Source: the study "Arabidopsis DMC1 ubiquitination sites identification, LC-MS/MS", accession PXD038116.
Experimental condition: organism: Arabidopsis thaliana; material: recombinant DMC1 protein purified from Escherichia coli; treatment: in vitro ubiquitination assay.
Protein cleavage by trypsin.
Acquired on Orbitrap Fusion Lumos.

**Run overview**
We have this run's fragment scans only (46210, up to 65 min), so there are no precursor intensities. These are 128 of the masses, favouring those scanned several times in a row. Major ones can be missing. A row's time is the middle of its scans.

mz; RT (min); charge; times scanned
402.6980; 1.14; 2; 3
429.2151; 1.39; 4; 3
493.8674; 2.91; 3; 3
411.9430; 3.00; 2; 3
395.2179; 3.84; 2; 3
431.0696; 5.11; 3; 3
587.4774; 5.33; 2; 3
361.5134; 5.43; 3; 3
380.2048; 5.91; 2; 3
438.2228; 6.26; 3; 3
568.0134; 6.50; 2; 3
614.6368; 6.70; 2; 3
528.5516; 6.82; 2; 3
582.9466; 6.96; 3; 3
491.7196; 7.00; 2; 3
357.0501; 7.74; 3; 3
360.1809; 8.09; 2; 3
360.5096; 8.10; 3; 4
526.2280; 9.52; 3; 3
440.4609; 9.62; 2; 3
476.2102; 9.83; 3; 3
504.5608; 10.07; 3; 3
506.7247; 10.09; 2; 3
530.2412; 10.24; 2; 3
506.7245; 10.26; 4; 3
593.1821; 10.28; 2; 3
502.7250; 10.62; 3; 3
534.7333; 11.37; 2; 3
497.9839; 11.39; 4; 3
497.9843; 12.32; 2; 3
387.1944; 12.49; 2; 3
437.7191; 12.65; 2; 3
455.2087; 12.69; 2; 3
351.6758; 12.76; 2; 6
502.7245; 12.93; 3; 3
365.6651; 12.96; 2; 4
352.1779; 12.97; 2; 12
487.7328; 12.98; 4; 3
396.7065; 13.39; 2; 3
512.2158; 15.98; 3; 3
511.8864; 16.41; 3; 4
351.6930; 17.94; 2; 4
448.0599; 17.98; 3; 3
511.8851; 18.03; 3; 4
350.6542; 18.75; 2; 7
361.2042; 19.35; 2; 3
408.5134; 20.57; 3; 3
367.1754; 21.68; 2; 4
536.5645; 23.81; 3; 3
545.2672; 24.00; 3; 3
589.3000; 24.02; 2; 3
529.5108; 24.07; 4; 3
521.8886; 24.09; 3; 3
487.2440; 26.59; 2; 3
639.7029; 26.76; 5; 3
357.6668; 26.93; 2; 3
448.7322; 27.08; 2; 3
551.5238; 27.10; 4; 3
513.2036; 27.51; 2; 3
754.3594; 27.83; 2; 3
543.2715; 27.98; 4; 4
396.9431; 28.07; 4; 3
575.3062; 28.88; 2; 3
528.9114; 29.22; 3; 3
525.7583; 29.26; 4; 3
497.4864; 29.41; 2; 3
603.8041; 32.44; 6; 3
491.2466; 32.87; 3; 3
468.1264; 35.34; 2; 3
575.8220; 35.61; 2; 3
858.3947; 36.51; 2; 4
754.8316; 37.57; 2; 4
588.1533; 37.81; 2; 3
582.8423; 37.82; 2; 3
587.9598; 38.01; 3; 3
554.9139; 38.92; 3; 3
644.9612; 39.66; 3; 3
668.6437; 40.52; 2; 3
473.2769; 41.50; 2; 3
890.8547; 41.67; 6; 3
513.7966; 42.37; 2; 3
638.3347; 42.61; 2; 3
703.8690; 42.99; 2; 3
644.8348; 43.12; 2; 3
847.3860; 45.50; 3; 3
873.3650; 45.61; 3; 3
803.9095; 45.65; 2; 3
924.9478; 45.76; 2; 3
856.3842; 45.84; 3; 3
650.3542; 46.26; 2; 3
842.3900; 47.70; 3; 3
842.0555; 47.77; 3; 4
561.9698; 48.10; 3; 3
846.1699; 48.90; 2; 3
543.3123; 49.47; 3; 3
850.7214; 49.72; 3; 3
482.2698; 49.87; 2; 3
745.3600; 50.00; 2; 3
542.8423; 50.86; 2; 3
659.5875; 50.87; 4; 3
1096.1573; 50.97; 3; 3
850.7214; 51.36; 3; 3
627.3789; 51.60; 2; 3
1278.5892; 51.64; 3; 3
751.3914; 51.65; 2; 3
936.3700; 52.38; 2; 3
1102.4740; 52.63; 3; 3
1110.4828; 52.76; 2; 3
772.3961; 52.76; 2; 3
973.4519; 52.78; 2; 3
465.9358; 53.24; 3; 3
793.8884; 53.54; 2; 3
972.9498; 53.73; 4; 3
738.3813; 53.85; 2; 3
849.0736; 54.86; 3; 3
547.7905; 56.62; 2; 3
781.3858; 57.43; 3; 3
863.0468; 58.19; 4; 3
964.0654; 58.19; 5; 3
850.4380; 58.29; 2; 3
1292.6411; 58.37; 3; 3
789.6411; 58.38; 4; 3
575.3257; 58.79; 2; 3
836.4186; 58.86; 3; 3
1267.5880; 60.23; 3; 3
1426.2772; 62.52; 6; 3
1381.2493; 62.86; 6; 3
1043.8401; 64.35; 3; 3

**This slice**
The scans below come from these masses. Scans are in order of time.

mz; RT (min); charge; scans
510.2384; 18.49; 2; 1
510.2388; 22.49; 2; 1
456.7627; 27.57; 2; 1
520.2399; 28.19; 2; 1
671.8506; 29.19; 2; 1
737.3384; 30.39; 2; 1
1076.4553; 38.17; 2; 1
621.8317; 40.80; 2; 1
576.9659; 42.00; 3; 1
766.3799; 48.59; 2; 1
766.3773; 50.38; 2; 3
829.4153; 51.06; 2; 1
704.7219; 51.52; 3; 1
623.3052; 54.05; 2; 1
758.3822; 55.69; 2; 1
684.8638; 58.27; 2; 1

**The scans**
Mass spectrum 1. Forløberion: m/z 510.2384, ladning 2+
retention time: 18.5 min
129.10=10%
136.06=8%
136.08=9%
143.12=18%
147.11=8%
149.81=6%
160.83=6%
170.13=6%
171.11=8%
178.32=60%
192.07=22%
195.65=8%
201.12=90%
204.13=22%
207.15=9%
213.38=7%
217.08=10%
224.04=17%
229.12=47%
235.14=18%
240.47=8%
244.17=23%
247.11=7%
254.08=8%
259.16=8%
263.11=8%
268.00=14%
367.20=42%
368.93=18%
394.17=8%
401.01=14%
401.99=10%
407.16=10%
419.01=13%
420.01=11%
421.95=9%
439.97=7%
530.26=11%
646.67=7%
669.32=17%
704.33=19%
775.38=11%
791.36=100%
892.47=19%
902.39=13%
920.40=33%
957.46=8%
ID: VESSSYYGK
How sure: 0.99
Ions assigned: 791.36 -> y7, 201.12 -> a2, 229.12 -> b2, 367.20 -> y3, 920.40 -> y8, 204.13 -> y2, 902.39 -> y8-H2O, 530.26 -> y4, 129.10 -> y1-H2O, 217.08 -> internal ES, 136.08 -> immonium Y, 147.11 -> y1

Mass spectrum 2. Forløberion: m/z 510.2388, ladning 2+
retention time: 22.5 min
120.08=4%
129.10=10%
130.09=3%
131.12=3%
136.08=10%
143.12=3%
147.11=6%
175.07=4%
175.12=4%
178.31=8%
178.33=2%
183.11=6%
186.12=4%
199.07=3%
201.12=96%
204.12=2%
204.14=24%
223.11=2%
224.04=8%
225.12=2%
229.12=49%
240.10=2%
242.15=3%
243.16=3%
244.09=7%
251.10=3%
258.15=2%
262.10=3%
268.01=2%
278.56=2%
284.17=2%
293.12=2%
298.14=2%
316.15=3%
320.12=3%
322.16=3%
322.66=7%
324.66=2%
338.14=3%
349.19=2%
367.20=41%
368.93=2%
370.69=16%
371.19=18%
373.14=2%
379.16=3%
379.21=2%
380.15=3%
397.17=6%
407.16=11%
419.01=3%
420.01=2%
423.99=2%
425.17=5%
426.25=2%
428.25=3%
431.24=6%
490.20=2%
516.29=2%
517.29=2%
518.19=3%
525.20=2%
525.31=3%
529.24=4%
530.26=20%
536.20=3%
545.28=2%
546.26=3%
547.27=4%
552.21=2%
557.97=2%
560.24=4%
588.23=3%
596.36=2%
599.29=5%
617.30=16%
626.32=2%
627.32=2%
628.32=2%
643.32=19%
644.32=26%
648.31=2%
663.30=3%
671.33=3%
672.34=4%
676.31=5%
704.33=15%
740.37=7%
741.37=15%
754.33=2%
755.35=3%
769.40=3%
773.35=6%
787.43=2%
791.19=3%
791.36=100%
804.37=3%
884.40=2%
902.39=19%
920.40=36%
Same precursor as scan 1, but 4 min later. The peaks in common include that scan's b2, y1, y2, y3, y4, y7 and y8.
ID: VESSSYYGK
How sure: 0.99
Ions assigned: 791.36 -> y7, 201.12 -> a2, 229.12 -> b2, 367.20 -> y3, 920.40 -> y8, 204.14 -> y2, 530.26 -> y4, 902.39 -> y8-H2O, 617.30 -> y5, 704.33 -> y6, 129.10 -> y1-H2O, 136.08 -> immonium Y, 244.09 -> internal SSS-H2O, 773.35 -> y7-H2O, 147.11 -> y1, 425.17 -> internal SSSY, 186.12 -> y2-H2O, 175.07 -> internal SS, 320.12 -> internal SSY-H2O, 316.15 -> b3, 130.09 -> y1-NH3, 262.10 -> internal SSS, 251.10 -> internal SY, 338.14 -> internal SSY, 223.11 -> internal SY-CO, 298.14 -> b3-H2O, 349.19 -> y3-H2O

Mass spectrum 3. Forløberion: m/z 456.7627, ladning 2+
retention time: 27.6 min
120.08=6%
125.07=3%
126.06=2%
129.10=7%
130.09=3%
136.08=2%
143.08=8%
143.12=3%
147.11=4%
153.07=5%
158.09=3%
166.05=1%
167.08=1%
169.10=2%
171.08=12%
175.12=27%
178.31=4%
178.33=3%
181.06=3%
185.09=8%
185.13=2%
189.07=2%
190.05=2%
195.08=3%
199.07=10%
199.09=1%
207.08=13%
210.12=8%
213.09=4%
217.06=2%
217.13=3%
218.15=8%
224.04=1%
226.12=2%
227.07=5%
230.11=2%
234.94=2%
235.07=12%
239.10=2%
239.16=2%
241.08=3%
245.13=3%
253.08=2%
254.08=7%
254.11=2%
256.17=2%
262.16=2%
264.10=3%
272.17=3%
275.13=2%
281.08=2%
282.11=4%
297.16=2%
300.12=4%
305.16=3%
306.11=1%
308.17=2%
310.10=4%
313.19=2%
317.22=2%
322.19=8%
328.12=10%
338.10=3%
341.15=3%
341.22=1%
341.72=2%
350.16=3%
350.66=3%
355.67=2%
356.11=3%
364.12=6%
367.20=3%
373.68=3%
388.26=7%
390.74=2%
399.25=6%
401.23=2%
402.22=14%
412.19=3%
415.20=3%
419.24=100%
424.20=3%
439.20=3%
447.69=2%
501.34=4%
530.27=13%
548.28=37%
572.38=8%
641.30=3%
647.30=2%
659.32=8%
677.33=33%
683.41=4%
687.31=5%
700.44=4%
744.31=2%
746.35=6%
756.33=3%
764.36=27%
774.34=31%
ID: DPQAIAVAK
How sure: 0.90
Ions assigned: 185.09 -> a2, 572.38 -> y6, 218.15 -> y2, 388.26 -> y4, 129.10 -> y1-H2O, 399.25 -> y8²⁺, 147.11 -> y1, 683.41 -> y7-NH3, 501.34 -> y5, 700.44 -> y7, 213.09 -> b2, 341.15 -> b3, 412.19 -> b4, 130.09 -> y1-NH3, 195.08 -> b2-H2O, 390.74 -> y8-NH3²⁺, 317.22 -> y3
Likely also present: M(+15.99)SEEPFR (2+), giving 175.12 -> y1, 235.07 -> b2, 322.19 -> y2, 364.12 -> b3, 419.24 -> y3, 548.28 -> y4, 677.33 -> y5, 764.36 -> y6

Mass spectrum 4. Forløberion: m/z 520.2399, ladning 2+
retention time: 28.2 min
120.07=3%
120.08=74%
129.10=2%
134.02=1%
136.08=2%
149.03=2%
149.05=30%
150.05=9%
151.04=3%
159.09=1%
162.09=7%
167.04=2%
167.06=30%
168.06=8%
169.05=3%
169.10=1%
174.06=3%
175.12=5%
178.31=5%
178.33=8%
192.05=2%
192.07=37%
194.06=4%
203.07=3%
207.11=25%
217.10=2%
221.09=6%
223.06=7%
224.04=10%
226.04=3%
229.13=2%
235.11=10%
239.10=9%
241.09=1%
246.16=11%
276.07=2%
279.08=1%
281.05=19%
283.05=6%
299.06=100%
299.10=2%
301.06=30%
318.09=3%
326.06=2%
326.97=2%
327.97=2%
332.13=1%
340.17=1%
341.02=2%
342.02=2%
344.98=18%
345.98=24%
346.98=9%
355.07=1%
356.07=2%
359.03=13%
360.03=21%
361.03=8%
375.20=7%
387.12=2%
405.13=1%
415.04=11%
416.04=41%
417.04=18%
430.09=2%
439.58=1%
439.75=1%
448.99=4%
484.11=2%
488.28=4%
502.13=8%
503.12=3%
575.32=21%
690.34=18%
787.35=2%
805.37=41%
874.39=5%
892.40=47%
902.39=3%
ID: FSDDSIEAR
How sure: 0.99
Ions assigned: 120.08 -> immonium F, 892.40 -> y8, 805.37 -> y7, 207.11 -> a2, 575.32 -> y5, 690.34 -> y6, 246.16 -> y2, 235.11 -> b2, 375.20 -> y3, 175.12 -> y1, 874.39 -> y8-H2O, 488.28 -> y4, 318.09 -> internal SDD, 229.13 -> y2-NH3, 217.10 -> b2-H2O, 332.13 -> b3-H2O, 405.13 -> internal SDDS

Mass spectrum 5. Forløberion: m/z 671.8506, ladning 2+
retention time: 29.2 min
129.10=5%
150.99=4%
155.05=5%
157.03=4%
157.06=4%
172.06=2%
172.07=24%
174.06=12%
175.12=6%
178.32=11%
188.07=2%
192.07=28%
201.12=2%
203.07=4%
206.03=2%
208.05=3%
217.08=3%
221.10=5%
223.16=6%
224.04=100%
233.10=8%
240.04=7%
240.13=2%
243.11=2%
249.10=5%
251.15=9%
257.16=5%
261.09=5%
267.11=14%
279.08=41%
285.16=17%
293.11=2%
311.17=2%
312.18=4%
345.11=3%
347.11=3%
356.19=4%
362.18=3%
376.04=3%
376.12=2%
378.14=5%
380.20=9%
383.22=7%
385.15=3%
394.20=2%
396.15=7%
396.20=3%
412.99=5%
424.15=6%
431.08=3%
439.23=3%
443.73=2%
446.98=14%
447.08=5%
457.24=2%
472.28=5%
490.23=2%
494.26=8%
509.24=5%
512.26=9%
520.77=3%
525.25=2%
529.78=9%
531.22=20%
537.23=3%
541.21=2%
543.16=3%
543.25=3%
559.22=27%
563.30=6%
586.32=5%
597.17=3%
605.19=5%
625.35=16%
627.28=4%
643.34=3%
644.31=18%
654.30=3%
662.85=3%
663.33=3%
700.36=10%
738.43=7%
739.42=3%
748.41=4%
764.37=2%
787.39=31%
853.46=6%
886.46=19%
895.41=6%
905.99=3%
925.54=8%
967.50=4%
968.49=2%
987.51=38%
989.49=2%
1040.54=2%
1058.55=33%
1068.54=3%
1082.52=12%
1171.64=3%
ID: GNIATVSHC(+71.04)ITR
How sure: 0.99
Ions assigned: 987.51 -> y8, 1058.55 -> y9, 787.39 -> y6, 172.07 -> b2, 886.46 -> y7, 285.16 -> b3, 700.36 -> y5, 529.78 -> y9²⁺, 494.26 -> y8²⁺, 563.30 -> y4, 175.12 -> y1, 586.32 -> y10²⁺, 257.16 -> a3, 155.05 -> b2-NH3, 356.19 -> b4, 520.77 -> y9-H2O²⁺, 662.85 -> parent-H2O²⁺, 663.33 -> parent-NH3²⁺, 643.34 -> b7, 439.23 -> b5-H2O, 1171.64 -> y10, 1040.54 -> y9-H2O, 443.73 -> y7²⁺, 457.24 -> b5, 394.20 -> y6²⁺

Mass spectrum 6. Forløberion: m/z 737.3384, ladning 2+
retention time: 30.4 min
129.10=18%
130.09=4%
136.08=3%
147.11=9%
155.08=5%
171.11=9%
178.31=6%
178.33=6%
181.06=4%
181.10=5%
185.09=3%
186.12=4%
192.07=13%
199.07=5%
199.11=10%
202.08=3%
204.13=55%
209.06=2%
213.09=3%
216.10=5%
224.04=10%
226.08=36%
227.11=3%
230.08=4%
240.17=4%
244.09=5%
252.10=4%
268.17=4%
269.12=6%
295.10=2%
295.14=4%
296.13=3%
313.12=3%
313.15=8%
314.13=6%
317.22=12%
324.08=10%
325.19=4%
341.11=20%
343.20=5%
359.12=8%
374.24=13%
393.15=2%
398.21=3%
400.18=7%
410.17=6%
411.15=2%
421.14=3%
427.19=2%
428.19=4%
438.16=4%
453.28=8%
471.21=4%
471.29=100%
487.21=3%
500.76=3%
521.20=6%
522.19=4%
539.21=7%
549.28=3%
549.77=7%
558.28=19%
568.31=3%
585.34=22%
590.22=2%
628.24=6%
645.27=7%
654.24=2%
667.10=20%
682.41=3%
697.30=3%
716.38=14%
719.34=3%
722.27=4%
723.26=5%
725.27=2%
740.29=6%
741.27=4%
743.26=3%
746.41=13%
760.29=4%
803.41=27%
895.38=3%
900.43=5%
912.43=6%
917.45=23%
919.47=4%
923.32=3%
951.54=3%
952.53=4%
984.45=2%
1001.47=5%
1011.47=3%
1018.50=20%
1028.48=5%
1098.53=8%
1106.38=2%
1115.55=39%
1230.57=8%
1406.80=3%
ID: ENDPTNSMNPGIGK
How sure: 0.99
Ions assigned: 471.29 -> y5, 204.13 -> y2, 1115.55 -> y11, 226.08 -> b2-H2O, 803.41 -> y8, 917.45 -> y9, 585.34 -> y6, 341.11 -> b3-H2O, 1018.50 -> y10, 558.28 -> y11²⁺, 129.10 -> y1-H2O, 716.38 -> y7, 374.24 -> y4, 317.22 -> y3, 199.11 -> internal PT, 171.11 -> internal GI, 147.11 -> y1, 359.12 -> b3, 1098.53 -> y11-NH3, 1230.57 -> y12, 313.15 -> internal PTN, 400.18 -> internal PTNS, 549.77 -> y11-NH3²⁺, 645.27 -> internal PTNSMN, 539.21 -> b5-H2O, 269.12 -> internal NPG, 740.29 -> b7-H2O, 314.13 -> internal DPT, 1001.47 -> y10-NH3, 155.08 -> internal PG, 900.43 -> y9-NH3, 244.09 -> b2, 216.10 -> a2, 181.10 -> internal PT-H2O, 186.12 -> y2-H2O, 325.19 -> internal PGIG, 438.16 -> b4-H2O, 130.09 -> y1-NH3, 741.27 -> b7-NH3, 268.17 -> internal PGI, 295.14 -> internal PTN-H2O, 230.08 -> internal ND, 185.09 -> internal DP-CO, 213.09 -> internal DP, 549.28 -> y11-H2O²⁺, 296.13 -> internal DPT-H2O, 568.31 -> y6-NH3, 202.08 -> internal NS, 654.24 -> b6-NH3

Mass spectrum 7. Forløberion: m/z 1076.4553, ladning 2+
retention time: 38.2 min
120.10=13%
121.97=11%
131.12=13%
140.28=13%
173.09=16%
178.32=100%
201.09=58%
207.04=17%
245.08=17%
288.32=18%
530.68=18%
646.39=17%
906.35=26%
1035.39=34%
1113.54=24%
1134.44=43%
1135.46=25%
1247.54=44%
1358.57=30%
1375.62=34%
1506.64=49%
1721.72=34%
ID: AEETSQMQLVEREENDED
How sure: 0.90
Ions assigned: 201.09 -> b2, 1506.64 -> y12, 1247.54 -> y10, 1134.44 -> y9, 1375.62 -> y11, 1721.72 -> y14, 1035.39 -> y8, 1358.57 -> y11-NH3, 906.35 -> y7, 245.08 -> y2-H2O, 173.09 -> a2

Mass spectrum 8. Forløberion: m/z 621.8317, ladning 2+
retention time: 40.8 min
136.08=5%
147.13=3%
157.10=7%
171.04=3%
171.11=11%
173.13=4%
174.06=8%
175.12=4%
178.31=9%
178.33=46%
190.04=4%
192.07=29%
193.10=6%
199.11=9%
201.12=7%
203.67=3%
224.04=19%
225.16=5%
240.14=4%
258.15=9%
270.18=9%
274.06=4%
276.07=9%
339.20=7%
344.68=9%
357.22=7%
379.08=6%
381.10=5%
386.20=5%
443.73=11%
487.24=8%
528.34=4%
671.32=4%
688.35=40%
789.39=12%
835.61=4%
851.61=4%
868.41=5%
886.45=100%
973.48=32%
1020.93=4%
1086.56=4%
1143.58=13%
ID: VGLSPTPC(+71.04)LER
How sure: 0.99
Ions assigned: 886.45 -> y7, 688.35 -> y5, 973.48 -> y8, 1143.58 -> y10, 789.39 -> y6, 443.73 -> y7²⁺, 171.11 -> internal GL, 199.11 -> internal PT, 270.18 -> b3, 344.68 -> y5²⁺, 258.15 -> internal GLS, 487.24 -> y8²⁺, 357.22 -> b4, 339.20 -> b4-H2O, 157.10 -> b2, 201.12 -> internal LS, 386.20 -> y6-H2O²⁺, 1086.56 -> y9, 240.14 -> internal GLS-H2O, 173.13 -> internal LS-CO, 671.32 -> y5-NH3, 175.12 -> y1

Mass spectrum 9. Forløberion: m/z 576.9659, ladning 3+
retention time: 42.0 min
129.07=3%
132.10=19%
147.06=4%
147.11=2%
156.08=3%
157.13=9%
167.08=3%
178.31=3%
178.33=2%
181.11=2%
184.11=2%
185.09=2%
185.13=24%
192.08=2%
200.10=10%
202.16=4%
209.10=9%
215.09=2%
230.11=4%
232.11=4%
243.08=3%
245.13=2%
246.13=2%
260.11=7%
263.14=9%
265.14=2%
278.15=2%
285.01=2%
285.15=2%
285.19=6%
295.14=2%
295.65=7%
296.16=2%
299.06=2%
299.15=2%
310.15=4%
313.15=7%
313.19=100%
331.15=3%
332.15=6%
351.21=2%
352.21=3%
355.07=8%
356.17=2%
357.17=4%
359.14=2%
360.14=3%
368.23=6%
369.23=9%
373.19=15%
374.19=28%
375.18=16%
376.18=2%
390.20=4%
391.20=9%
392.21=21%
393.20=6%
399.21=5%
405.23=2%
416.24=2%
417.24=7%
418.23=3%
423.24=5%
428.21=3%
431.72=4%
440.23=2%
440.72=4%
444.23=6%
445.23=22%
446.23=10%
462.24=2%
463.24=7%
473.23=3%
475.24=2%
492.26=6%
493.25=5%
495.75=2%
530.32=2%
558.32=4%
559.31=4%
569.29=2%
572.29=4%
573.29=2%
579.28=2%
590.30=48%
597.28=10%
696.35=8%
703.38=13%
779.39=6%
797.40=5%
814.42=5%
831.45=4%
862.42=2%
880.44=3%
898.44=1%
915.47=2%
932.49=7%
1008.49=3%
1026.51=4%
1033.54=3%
ID: AHTLC(+71.04)VTTQLPTNMK
How sure: 0.99
Ions assigned: 590.30 -> y5, 703.38 -> y6, 597.28 -> b5, 209.10 -> b2, 696.35 -> b6, 313.15 -> internal PTN, 932.49 -> y8, 295.65 -> y5²⁺, 779.39 -> b7-H2O, 399.21 -> b7²⁺, 814.42 -> y7-NH3, 493.25 -> y4, 423.24 -> b4, 797.40 -> b7, 440.72 -> b8-H2O²⁺, 1026.51 -> b9, 831.45 -> y7, 310.15 -> b3, 390.20 -> b7-H2O²⁺, 572.29 -> y5-H2O, 1008.49 -> b9-H2O, 880.44 -> b8-H2O, 1033.54 -> y9, 405.23 -> b4-H2O, 295.14 -> internal PTN-H2O, 299.15 -> b5²⁺, 915.47 -> y8-NH3, 579.28 -> b5-H2O, 181.11 -> a2, 569.29 -> a5, 147.11 -> y1, 278.15 -> y2, 898.44 -> b8

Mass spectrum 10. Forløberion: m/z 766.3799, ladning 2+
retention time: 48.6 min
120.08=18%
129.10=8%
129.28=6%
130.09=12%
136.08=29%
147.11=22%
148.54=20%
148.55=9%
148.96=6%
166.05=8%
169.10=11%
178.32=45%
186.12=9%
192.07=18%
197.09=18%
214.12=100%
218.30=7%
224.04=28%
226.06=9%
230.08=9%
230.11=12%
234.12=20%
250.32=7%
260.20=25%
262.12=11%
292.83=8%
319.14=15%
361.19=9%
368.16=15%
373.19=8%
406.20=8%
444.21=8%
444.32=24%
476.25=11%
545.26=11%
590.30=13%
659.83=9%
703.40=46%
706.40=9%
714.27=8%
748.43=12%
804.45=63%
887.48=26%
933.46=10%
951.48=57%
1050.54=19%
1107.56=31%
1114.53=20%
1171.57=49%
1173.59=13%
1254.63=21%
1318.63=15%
ID: VNFGYM(+15.99)TGSDALIK
How sure: 0.99
Ions assigned: 214.12 -> b2, 804.45 -> y8, 951.48 -> y9, 1171.57 -> y11, 703.40 -> y7, 1107.56 -> y11-CH4SO, 136.08 -> immonium Y, 887.48 -> y9-CH4SO, 260.20 -> y2, 444.32 -> y4, 147.11 -> y1, 1254.63 -> y12-CH4SO, 234.12 -> internal NF-CO, 1114.53 -> y10, 1050.54 -> y10-CH4SO, 120.08 -> immonium F, 197.09 -> b2-NH3, 1318.63 -> y12, 319.14 -> internal NFG, 368.16 -> internal FGY, 130.09 -> y1-NH3, 262.12 -> internal NF, 476.25 -> y9²⁺, 933.46 -> y9-H2O, 659.83 -> y12²⁺, 186.12 -> a2, 361.19 -> b3, 129.10 -> y1-H2O

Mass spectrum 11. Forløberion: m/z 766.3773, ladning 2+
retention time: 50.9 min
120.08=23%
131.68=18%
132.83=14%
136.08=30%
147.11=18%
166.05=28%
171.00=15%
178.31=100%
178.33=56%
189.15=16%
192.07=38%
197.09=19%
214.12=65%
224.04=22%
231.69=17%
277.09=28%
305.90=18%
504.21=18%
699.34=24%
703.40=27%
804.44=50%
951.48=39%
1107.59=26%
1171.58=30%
Same precursor as scan 10, but 2 min later. Shared peaks include that scan's b2, y1, y7, y8, y9 and y11.
ID: VNFGYM(+15.99)TGSDALIK
How sure: 0.90
Ions assigned: 214.12 -> b2, 804.44 -> y8, 951.48 -> y9, 136.08 -> immonium Y, 1171.58 -> y11, 703.40 -> y7, 120.08 -> immonium F, 197.09 -> b2-NH3, 147.11 -> y1

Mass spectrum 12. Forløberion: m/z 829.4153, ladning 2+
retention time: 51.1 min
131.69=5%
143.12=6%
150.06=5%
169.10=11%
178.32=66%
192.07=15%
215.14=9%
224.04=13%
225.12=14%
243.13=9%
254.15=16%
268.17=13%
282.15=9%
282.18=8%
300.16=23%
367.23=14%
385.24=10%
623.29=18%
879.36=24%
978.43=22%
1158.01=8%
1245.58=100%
ID: ELGIPAVVGC(+71.04)GDATER
How sure: 0.90
Ions assigned: 1245.58 -> y12, 879.36 -> y8, 300.16 -> b3, 978.43 -> y9, 623.29 -> y12²⁺, 367.23 -> internal PAVV, 225.12 -> b2-H2O, 268.17 -> internal GIP, 169.10 -> internal PA, 243.13 -> b2, 282.15 -> b3-H2O, 215.14 -> a2, 282.18 -> internal IPA

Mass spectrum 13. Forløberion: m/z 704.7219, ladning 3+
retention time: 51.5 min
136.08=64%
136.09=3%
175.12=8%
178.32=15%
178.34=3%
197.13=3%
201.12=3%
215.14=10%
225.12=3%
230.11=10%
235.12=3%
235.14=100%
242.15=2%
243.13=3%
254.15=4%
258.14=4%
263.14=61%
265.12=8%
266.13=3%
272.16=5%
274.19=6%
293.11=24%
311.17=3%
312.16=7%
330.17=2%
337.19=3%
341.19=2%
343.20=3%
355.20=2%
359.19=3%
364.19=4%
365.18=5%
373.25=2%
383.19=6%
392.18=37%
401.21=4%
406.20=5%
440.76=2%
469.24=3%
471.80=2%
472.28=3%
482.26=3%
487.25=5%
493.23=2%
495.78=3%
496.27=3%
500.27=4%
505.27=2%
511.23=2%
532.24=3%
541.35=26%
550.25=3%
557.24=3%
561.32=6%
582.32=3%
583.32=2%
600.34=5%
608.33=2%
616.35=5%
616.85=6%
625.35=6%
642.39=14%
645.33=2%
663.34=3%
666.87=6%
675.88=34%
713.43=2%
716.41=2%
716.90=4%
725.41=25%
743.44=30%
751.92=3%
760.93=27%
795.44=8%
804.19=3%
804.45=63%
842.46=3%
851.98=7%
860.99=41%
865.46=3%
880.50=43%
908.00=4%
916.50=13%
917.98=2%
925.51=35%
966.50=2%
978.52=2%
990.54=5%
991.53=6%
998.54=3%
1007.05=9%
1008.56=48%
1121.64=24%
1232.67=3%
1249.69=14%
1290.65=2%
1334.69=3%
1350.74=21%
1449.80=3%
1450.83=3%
ID: VYELSAVTQIQHTTPAVVR
How sure: 0.99
Ions assigned: 235.14 -> a2, 136.08 -> immonium Y, 804.45 -> y15²⁺, 263.14 -> b2, 1008.56 -> y9, 880.50 -> y8, 860.99 -> y16²⁺, 392.18 -> b3, 925.51 -> y17²⁺, 675.88 -> y12²⁺, 743.44 -> y7, 760.93 -> y14²⁺, 541.35 -> y5, 725.41 -> y13²⁺, 293.11 -> internal YE, 1121.64 -> y10, 1350.74 -> y12, 642.39 -> y6, 1249.69 -> y11, 916.50 -> y17-H2O²⁺, 230.11 -> internal TQ, 215.14 -> internal EL-CO, 1007.05 -> y18²⁺, 175.12 -> y1, 795.44 -> y15-H2O²⁺, 265.12 -> internal YE-CO, 851.98 -> y16-H2O²⁺, 312.16 -> internal ELS-H2O, 274.19 -> y2, 561.32 -> y10²⁺, 616.85 -> y11-NH3²⁺, 625.35 -> y11²⁺, 666.87 -> y12-H2O²⁺, 991.53 -> y9-NH3, 406.20 -> internal YEL, 616.35 -> y11-H2O²⁺, 272.16 -> internal LSA, 990.54 -> y9-H2O, 487.25 -> b4-H2O, 254.15 -> internal LSA-H2O, 364.19 -> a3, 716.90 -> y13-NH3²⁺, 258.14 -> internal SAV, 201.12 -> internal LS, 243.13 -> internal EL, 496.27 -> y9-NH3²⁺, 266.13 -> internal QH, 1449.80 -> y13, 751.92 -> y14-H2O²⁺, 1232.67 -> b11, 225.12 -> internal EL-H2O, 359.19 -> internal SAVT, 343.20 -> internal TQI, 998.54 -> y18-NH3²⁺, 663.34 -> b6, 495.78 -> y9-H2O²⁺, 440.76 -> y8²⁺, 330.17 -> internal ELS, 716.41 -> y13-H2O²⁺, 645.33 -> b6-H2O, 242.15 -> internal QI, 493.23 -> internal YELS, 373.25 -> y3, 505.27 -> b4

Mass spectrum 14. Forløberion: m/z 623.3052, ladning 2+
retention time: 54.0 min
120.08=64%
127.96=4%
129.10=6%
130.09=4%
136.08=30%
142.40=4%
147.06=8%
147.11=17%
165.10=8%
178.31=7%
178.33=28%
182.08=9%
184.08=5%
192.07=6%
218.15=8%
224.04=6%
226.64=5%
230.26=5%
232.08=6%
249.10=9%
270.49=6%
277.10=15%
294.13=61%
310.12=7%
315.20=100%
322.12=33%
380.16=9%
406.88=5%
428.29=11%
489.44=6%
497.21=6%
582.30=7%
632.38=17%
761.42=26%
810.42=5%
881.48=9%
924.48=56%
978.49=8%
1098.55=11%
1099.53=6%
ID: FC(+71.04)YEGFLPAK
How sure: 0.99
Ions assigned: 315.20 -> y3, 120.08 -> immonium F, 294.13 -> a2, 924.48 -> y8, 322.12 -> b2, 136.08 -> immonium Y, 761.42 -> y7, 632.38 -> y6, 147.11 -> y1, 428.29 -> y4, 218.15 -> y2, 497.21 -> internal YEGF, 129.10 -> y1-H2O, 130.09 -> y1-NH3

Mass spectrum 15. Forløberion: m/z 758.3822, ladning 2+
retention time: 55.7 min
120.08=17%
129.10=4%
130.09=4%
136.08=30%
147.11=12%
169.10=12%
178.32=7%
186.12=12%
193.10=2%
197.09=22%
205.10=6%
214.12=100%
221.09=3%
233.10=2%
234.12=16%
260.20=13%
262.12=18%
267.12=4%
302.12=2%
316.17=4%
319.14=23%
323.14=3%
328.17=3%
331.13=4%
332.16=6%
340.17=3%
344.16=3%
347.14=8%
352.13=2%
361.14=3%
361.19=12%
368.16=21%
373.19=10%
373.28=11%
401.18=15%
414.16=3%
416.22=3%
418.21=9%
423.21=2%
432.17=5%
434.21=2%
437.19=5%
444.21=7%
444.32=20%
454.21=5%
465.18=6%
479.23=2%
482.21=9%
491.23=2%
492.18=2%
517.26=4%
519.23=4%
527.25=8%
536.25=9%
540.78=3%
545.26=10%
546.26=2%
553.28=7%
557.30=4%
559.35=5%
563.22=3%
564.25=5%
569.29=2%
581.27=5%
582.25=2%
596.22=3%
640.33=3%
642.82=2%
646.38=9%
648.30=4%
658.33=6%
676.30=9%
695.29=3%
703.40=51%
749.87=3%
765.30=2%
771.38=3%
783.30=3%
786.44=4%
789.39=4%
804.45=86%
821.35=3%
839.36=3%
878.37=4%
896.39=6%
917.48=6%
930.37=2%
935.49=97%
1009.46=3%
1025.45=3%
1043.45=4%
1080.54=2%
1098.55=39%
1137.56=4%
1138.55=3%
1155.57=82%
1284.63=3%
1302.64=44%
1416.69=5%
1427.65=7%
Against scan 11, this peptide measures about 15.99 Da lighter. The peaks in common include that scan's b2, y1, y7 and y8. Shifted by that mass: scan 11's y9 to 935.49, y11 to 1155.57.
ID: VNFGYMTGSDALIK
How sure: 0.99
Ions assigned: 214.12 -> b2, 935.49 -> y9, 804.45 -> y8, 1155.57 -> y11, 703.40 -> y7, 1302.64 -> y12, 1098.55 -> y10, 136.08 -> immonium Y, 319.14 -> internal NFG, 197.09 -> b2-NH3, 368.16 -> internal FGY, 444.32 -> y4, 262.12 -> internal NF, 120.08 -> immonium F, 234.12 -> internal NF-CO, 401.18 -> b4-NH3, 260.20 -> y2, 147.11 -> y1, 361.19 -> b3, 186.12 -> a2, 373.28 -> y3, 482.21 -> internal NFGY, 418.21 -> b4, 646.38 -> y6, 553.28 -> a5, 917.48 -> y9-H2O, 205.10 -> internal FG, 581.27 -> b5, 564.25 -> b5-NH3, 559.35 -> y5, 1416.69 -> y13, 1137.56 -> y11-H2O, 786.44 -> y8-H2O, 130.09 -> y1-NH3, 129.10 -> y1-H2O, 331.13 -> internal GSDA, 749.87 -> parent-NH3²⁺, 361.14 -> internal TGSD, 344.16 -> b3-NH3, 1138.55 -> y11-NH3, 695.29 -> b6-NH3, 1284.63 -> y12-H2O, 221.09 -> internal GY, 540.78 -> y10-H2O²⁺, 642.82 -> y12-H2O²⁺, 352.13 -> internal GYM, 193.10 -> internal GY-CO, 1080.54 -> y10-H2O, 233.10 -> internal MT, 569.29 -> y11-H2O²⁺

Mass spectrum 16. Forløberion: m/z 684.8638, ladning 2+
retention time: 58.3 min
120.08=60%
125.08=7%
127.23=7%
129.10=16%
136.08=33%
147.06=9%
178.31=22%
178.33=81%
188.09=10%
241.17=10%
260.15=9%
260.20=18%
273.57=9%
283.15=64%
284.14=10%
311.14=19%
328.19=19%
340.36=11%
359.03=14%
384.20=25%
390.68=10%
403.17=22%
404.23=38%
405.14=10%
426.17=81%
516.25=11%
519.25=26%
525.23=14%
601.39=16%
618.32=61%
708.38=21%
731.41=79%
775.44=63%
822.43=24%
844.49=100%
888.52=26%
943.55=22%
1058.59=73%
ID: FYDVLLVDTAGR
How sure: 0.99
Ions assigned: 844.49 -> y8, 426.17 -> b3, 731.41 -> y7, 1058.59 -> y10, 283.15 -> a2, 618.32 -> y6, 120.08 -> immonium F, 404.23 -> y4, 136.08 -> immonium Y, 519.25 -> y5, 943.55 -> y9, 328.19 -> internal DVL, 311.14 -> b2, 525.23 -> b4
Likely also present: VFHPNINSNGSIC(+71.04)LDILK (3+), giving 260.20 -> y2, 384.20 -> b3, 775.44 -> y6, 822.43 -> b7, 888.52 -> y7

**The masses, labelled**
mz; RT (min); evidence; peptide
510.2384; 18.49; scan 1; VESSSYYGK
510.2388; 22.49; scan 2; VESSSYYGK
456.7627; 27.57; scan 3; DPQAIAVAK
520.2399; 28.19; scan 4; FSDDSIEAR
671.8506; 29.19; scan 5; GNIATVSHC(+71.04)ITR
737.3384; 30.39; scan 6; ENDPTNSMNPGIGK
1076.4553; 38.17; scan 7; AEETSQMQLVEREENDED
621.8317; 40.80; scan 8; VGLSPTPC(+71.04)LER
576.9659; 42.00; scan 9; AHTLC(+71.04)VTTQLPTNMK
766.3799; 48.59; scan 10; VNFGYM(+15.99)TGSDALIK
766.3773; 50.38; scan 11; VNFGYM(+15.99)TGSDALIK
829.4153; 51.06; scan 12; ELGIPAVVGC(+71.04)GDATER
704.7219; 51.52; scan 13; VYELSAVTQIQHTTPAVVR
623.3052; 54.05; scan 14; FC(+71.04)YEGFLPAK
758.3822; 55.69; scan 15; VNFGYMTGSDALIK
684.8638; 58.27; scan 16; FYDVLLVDTAGR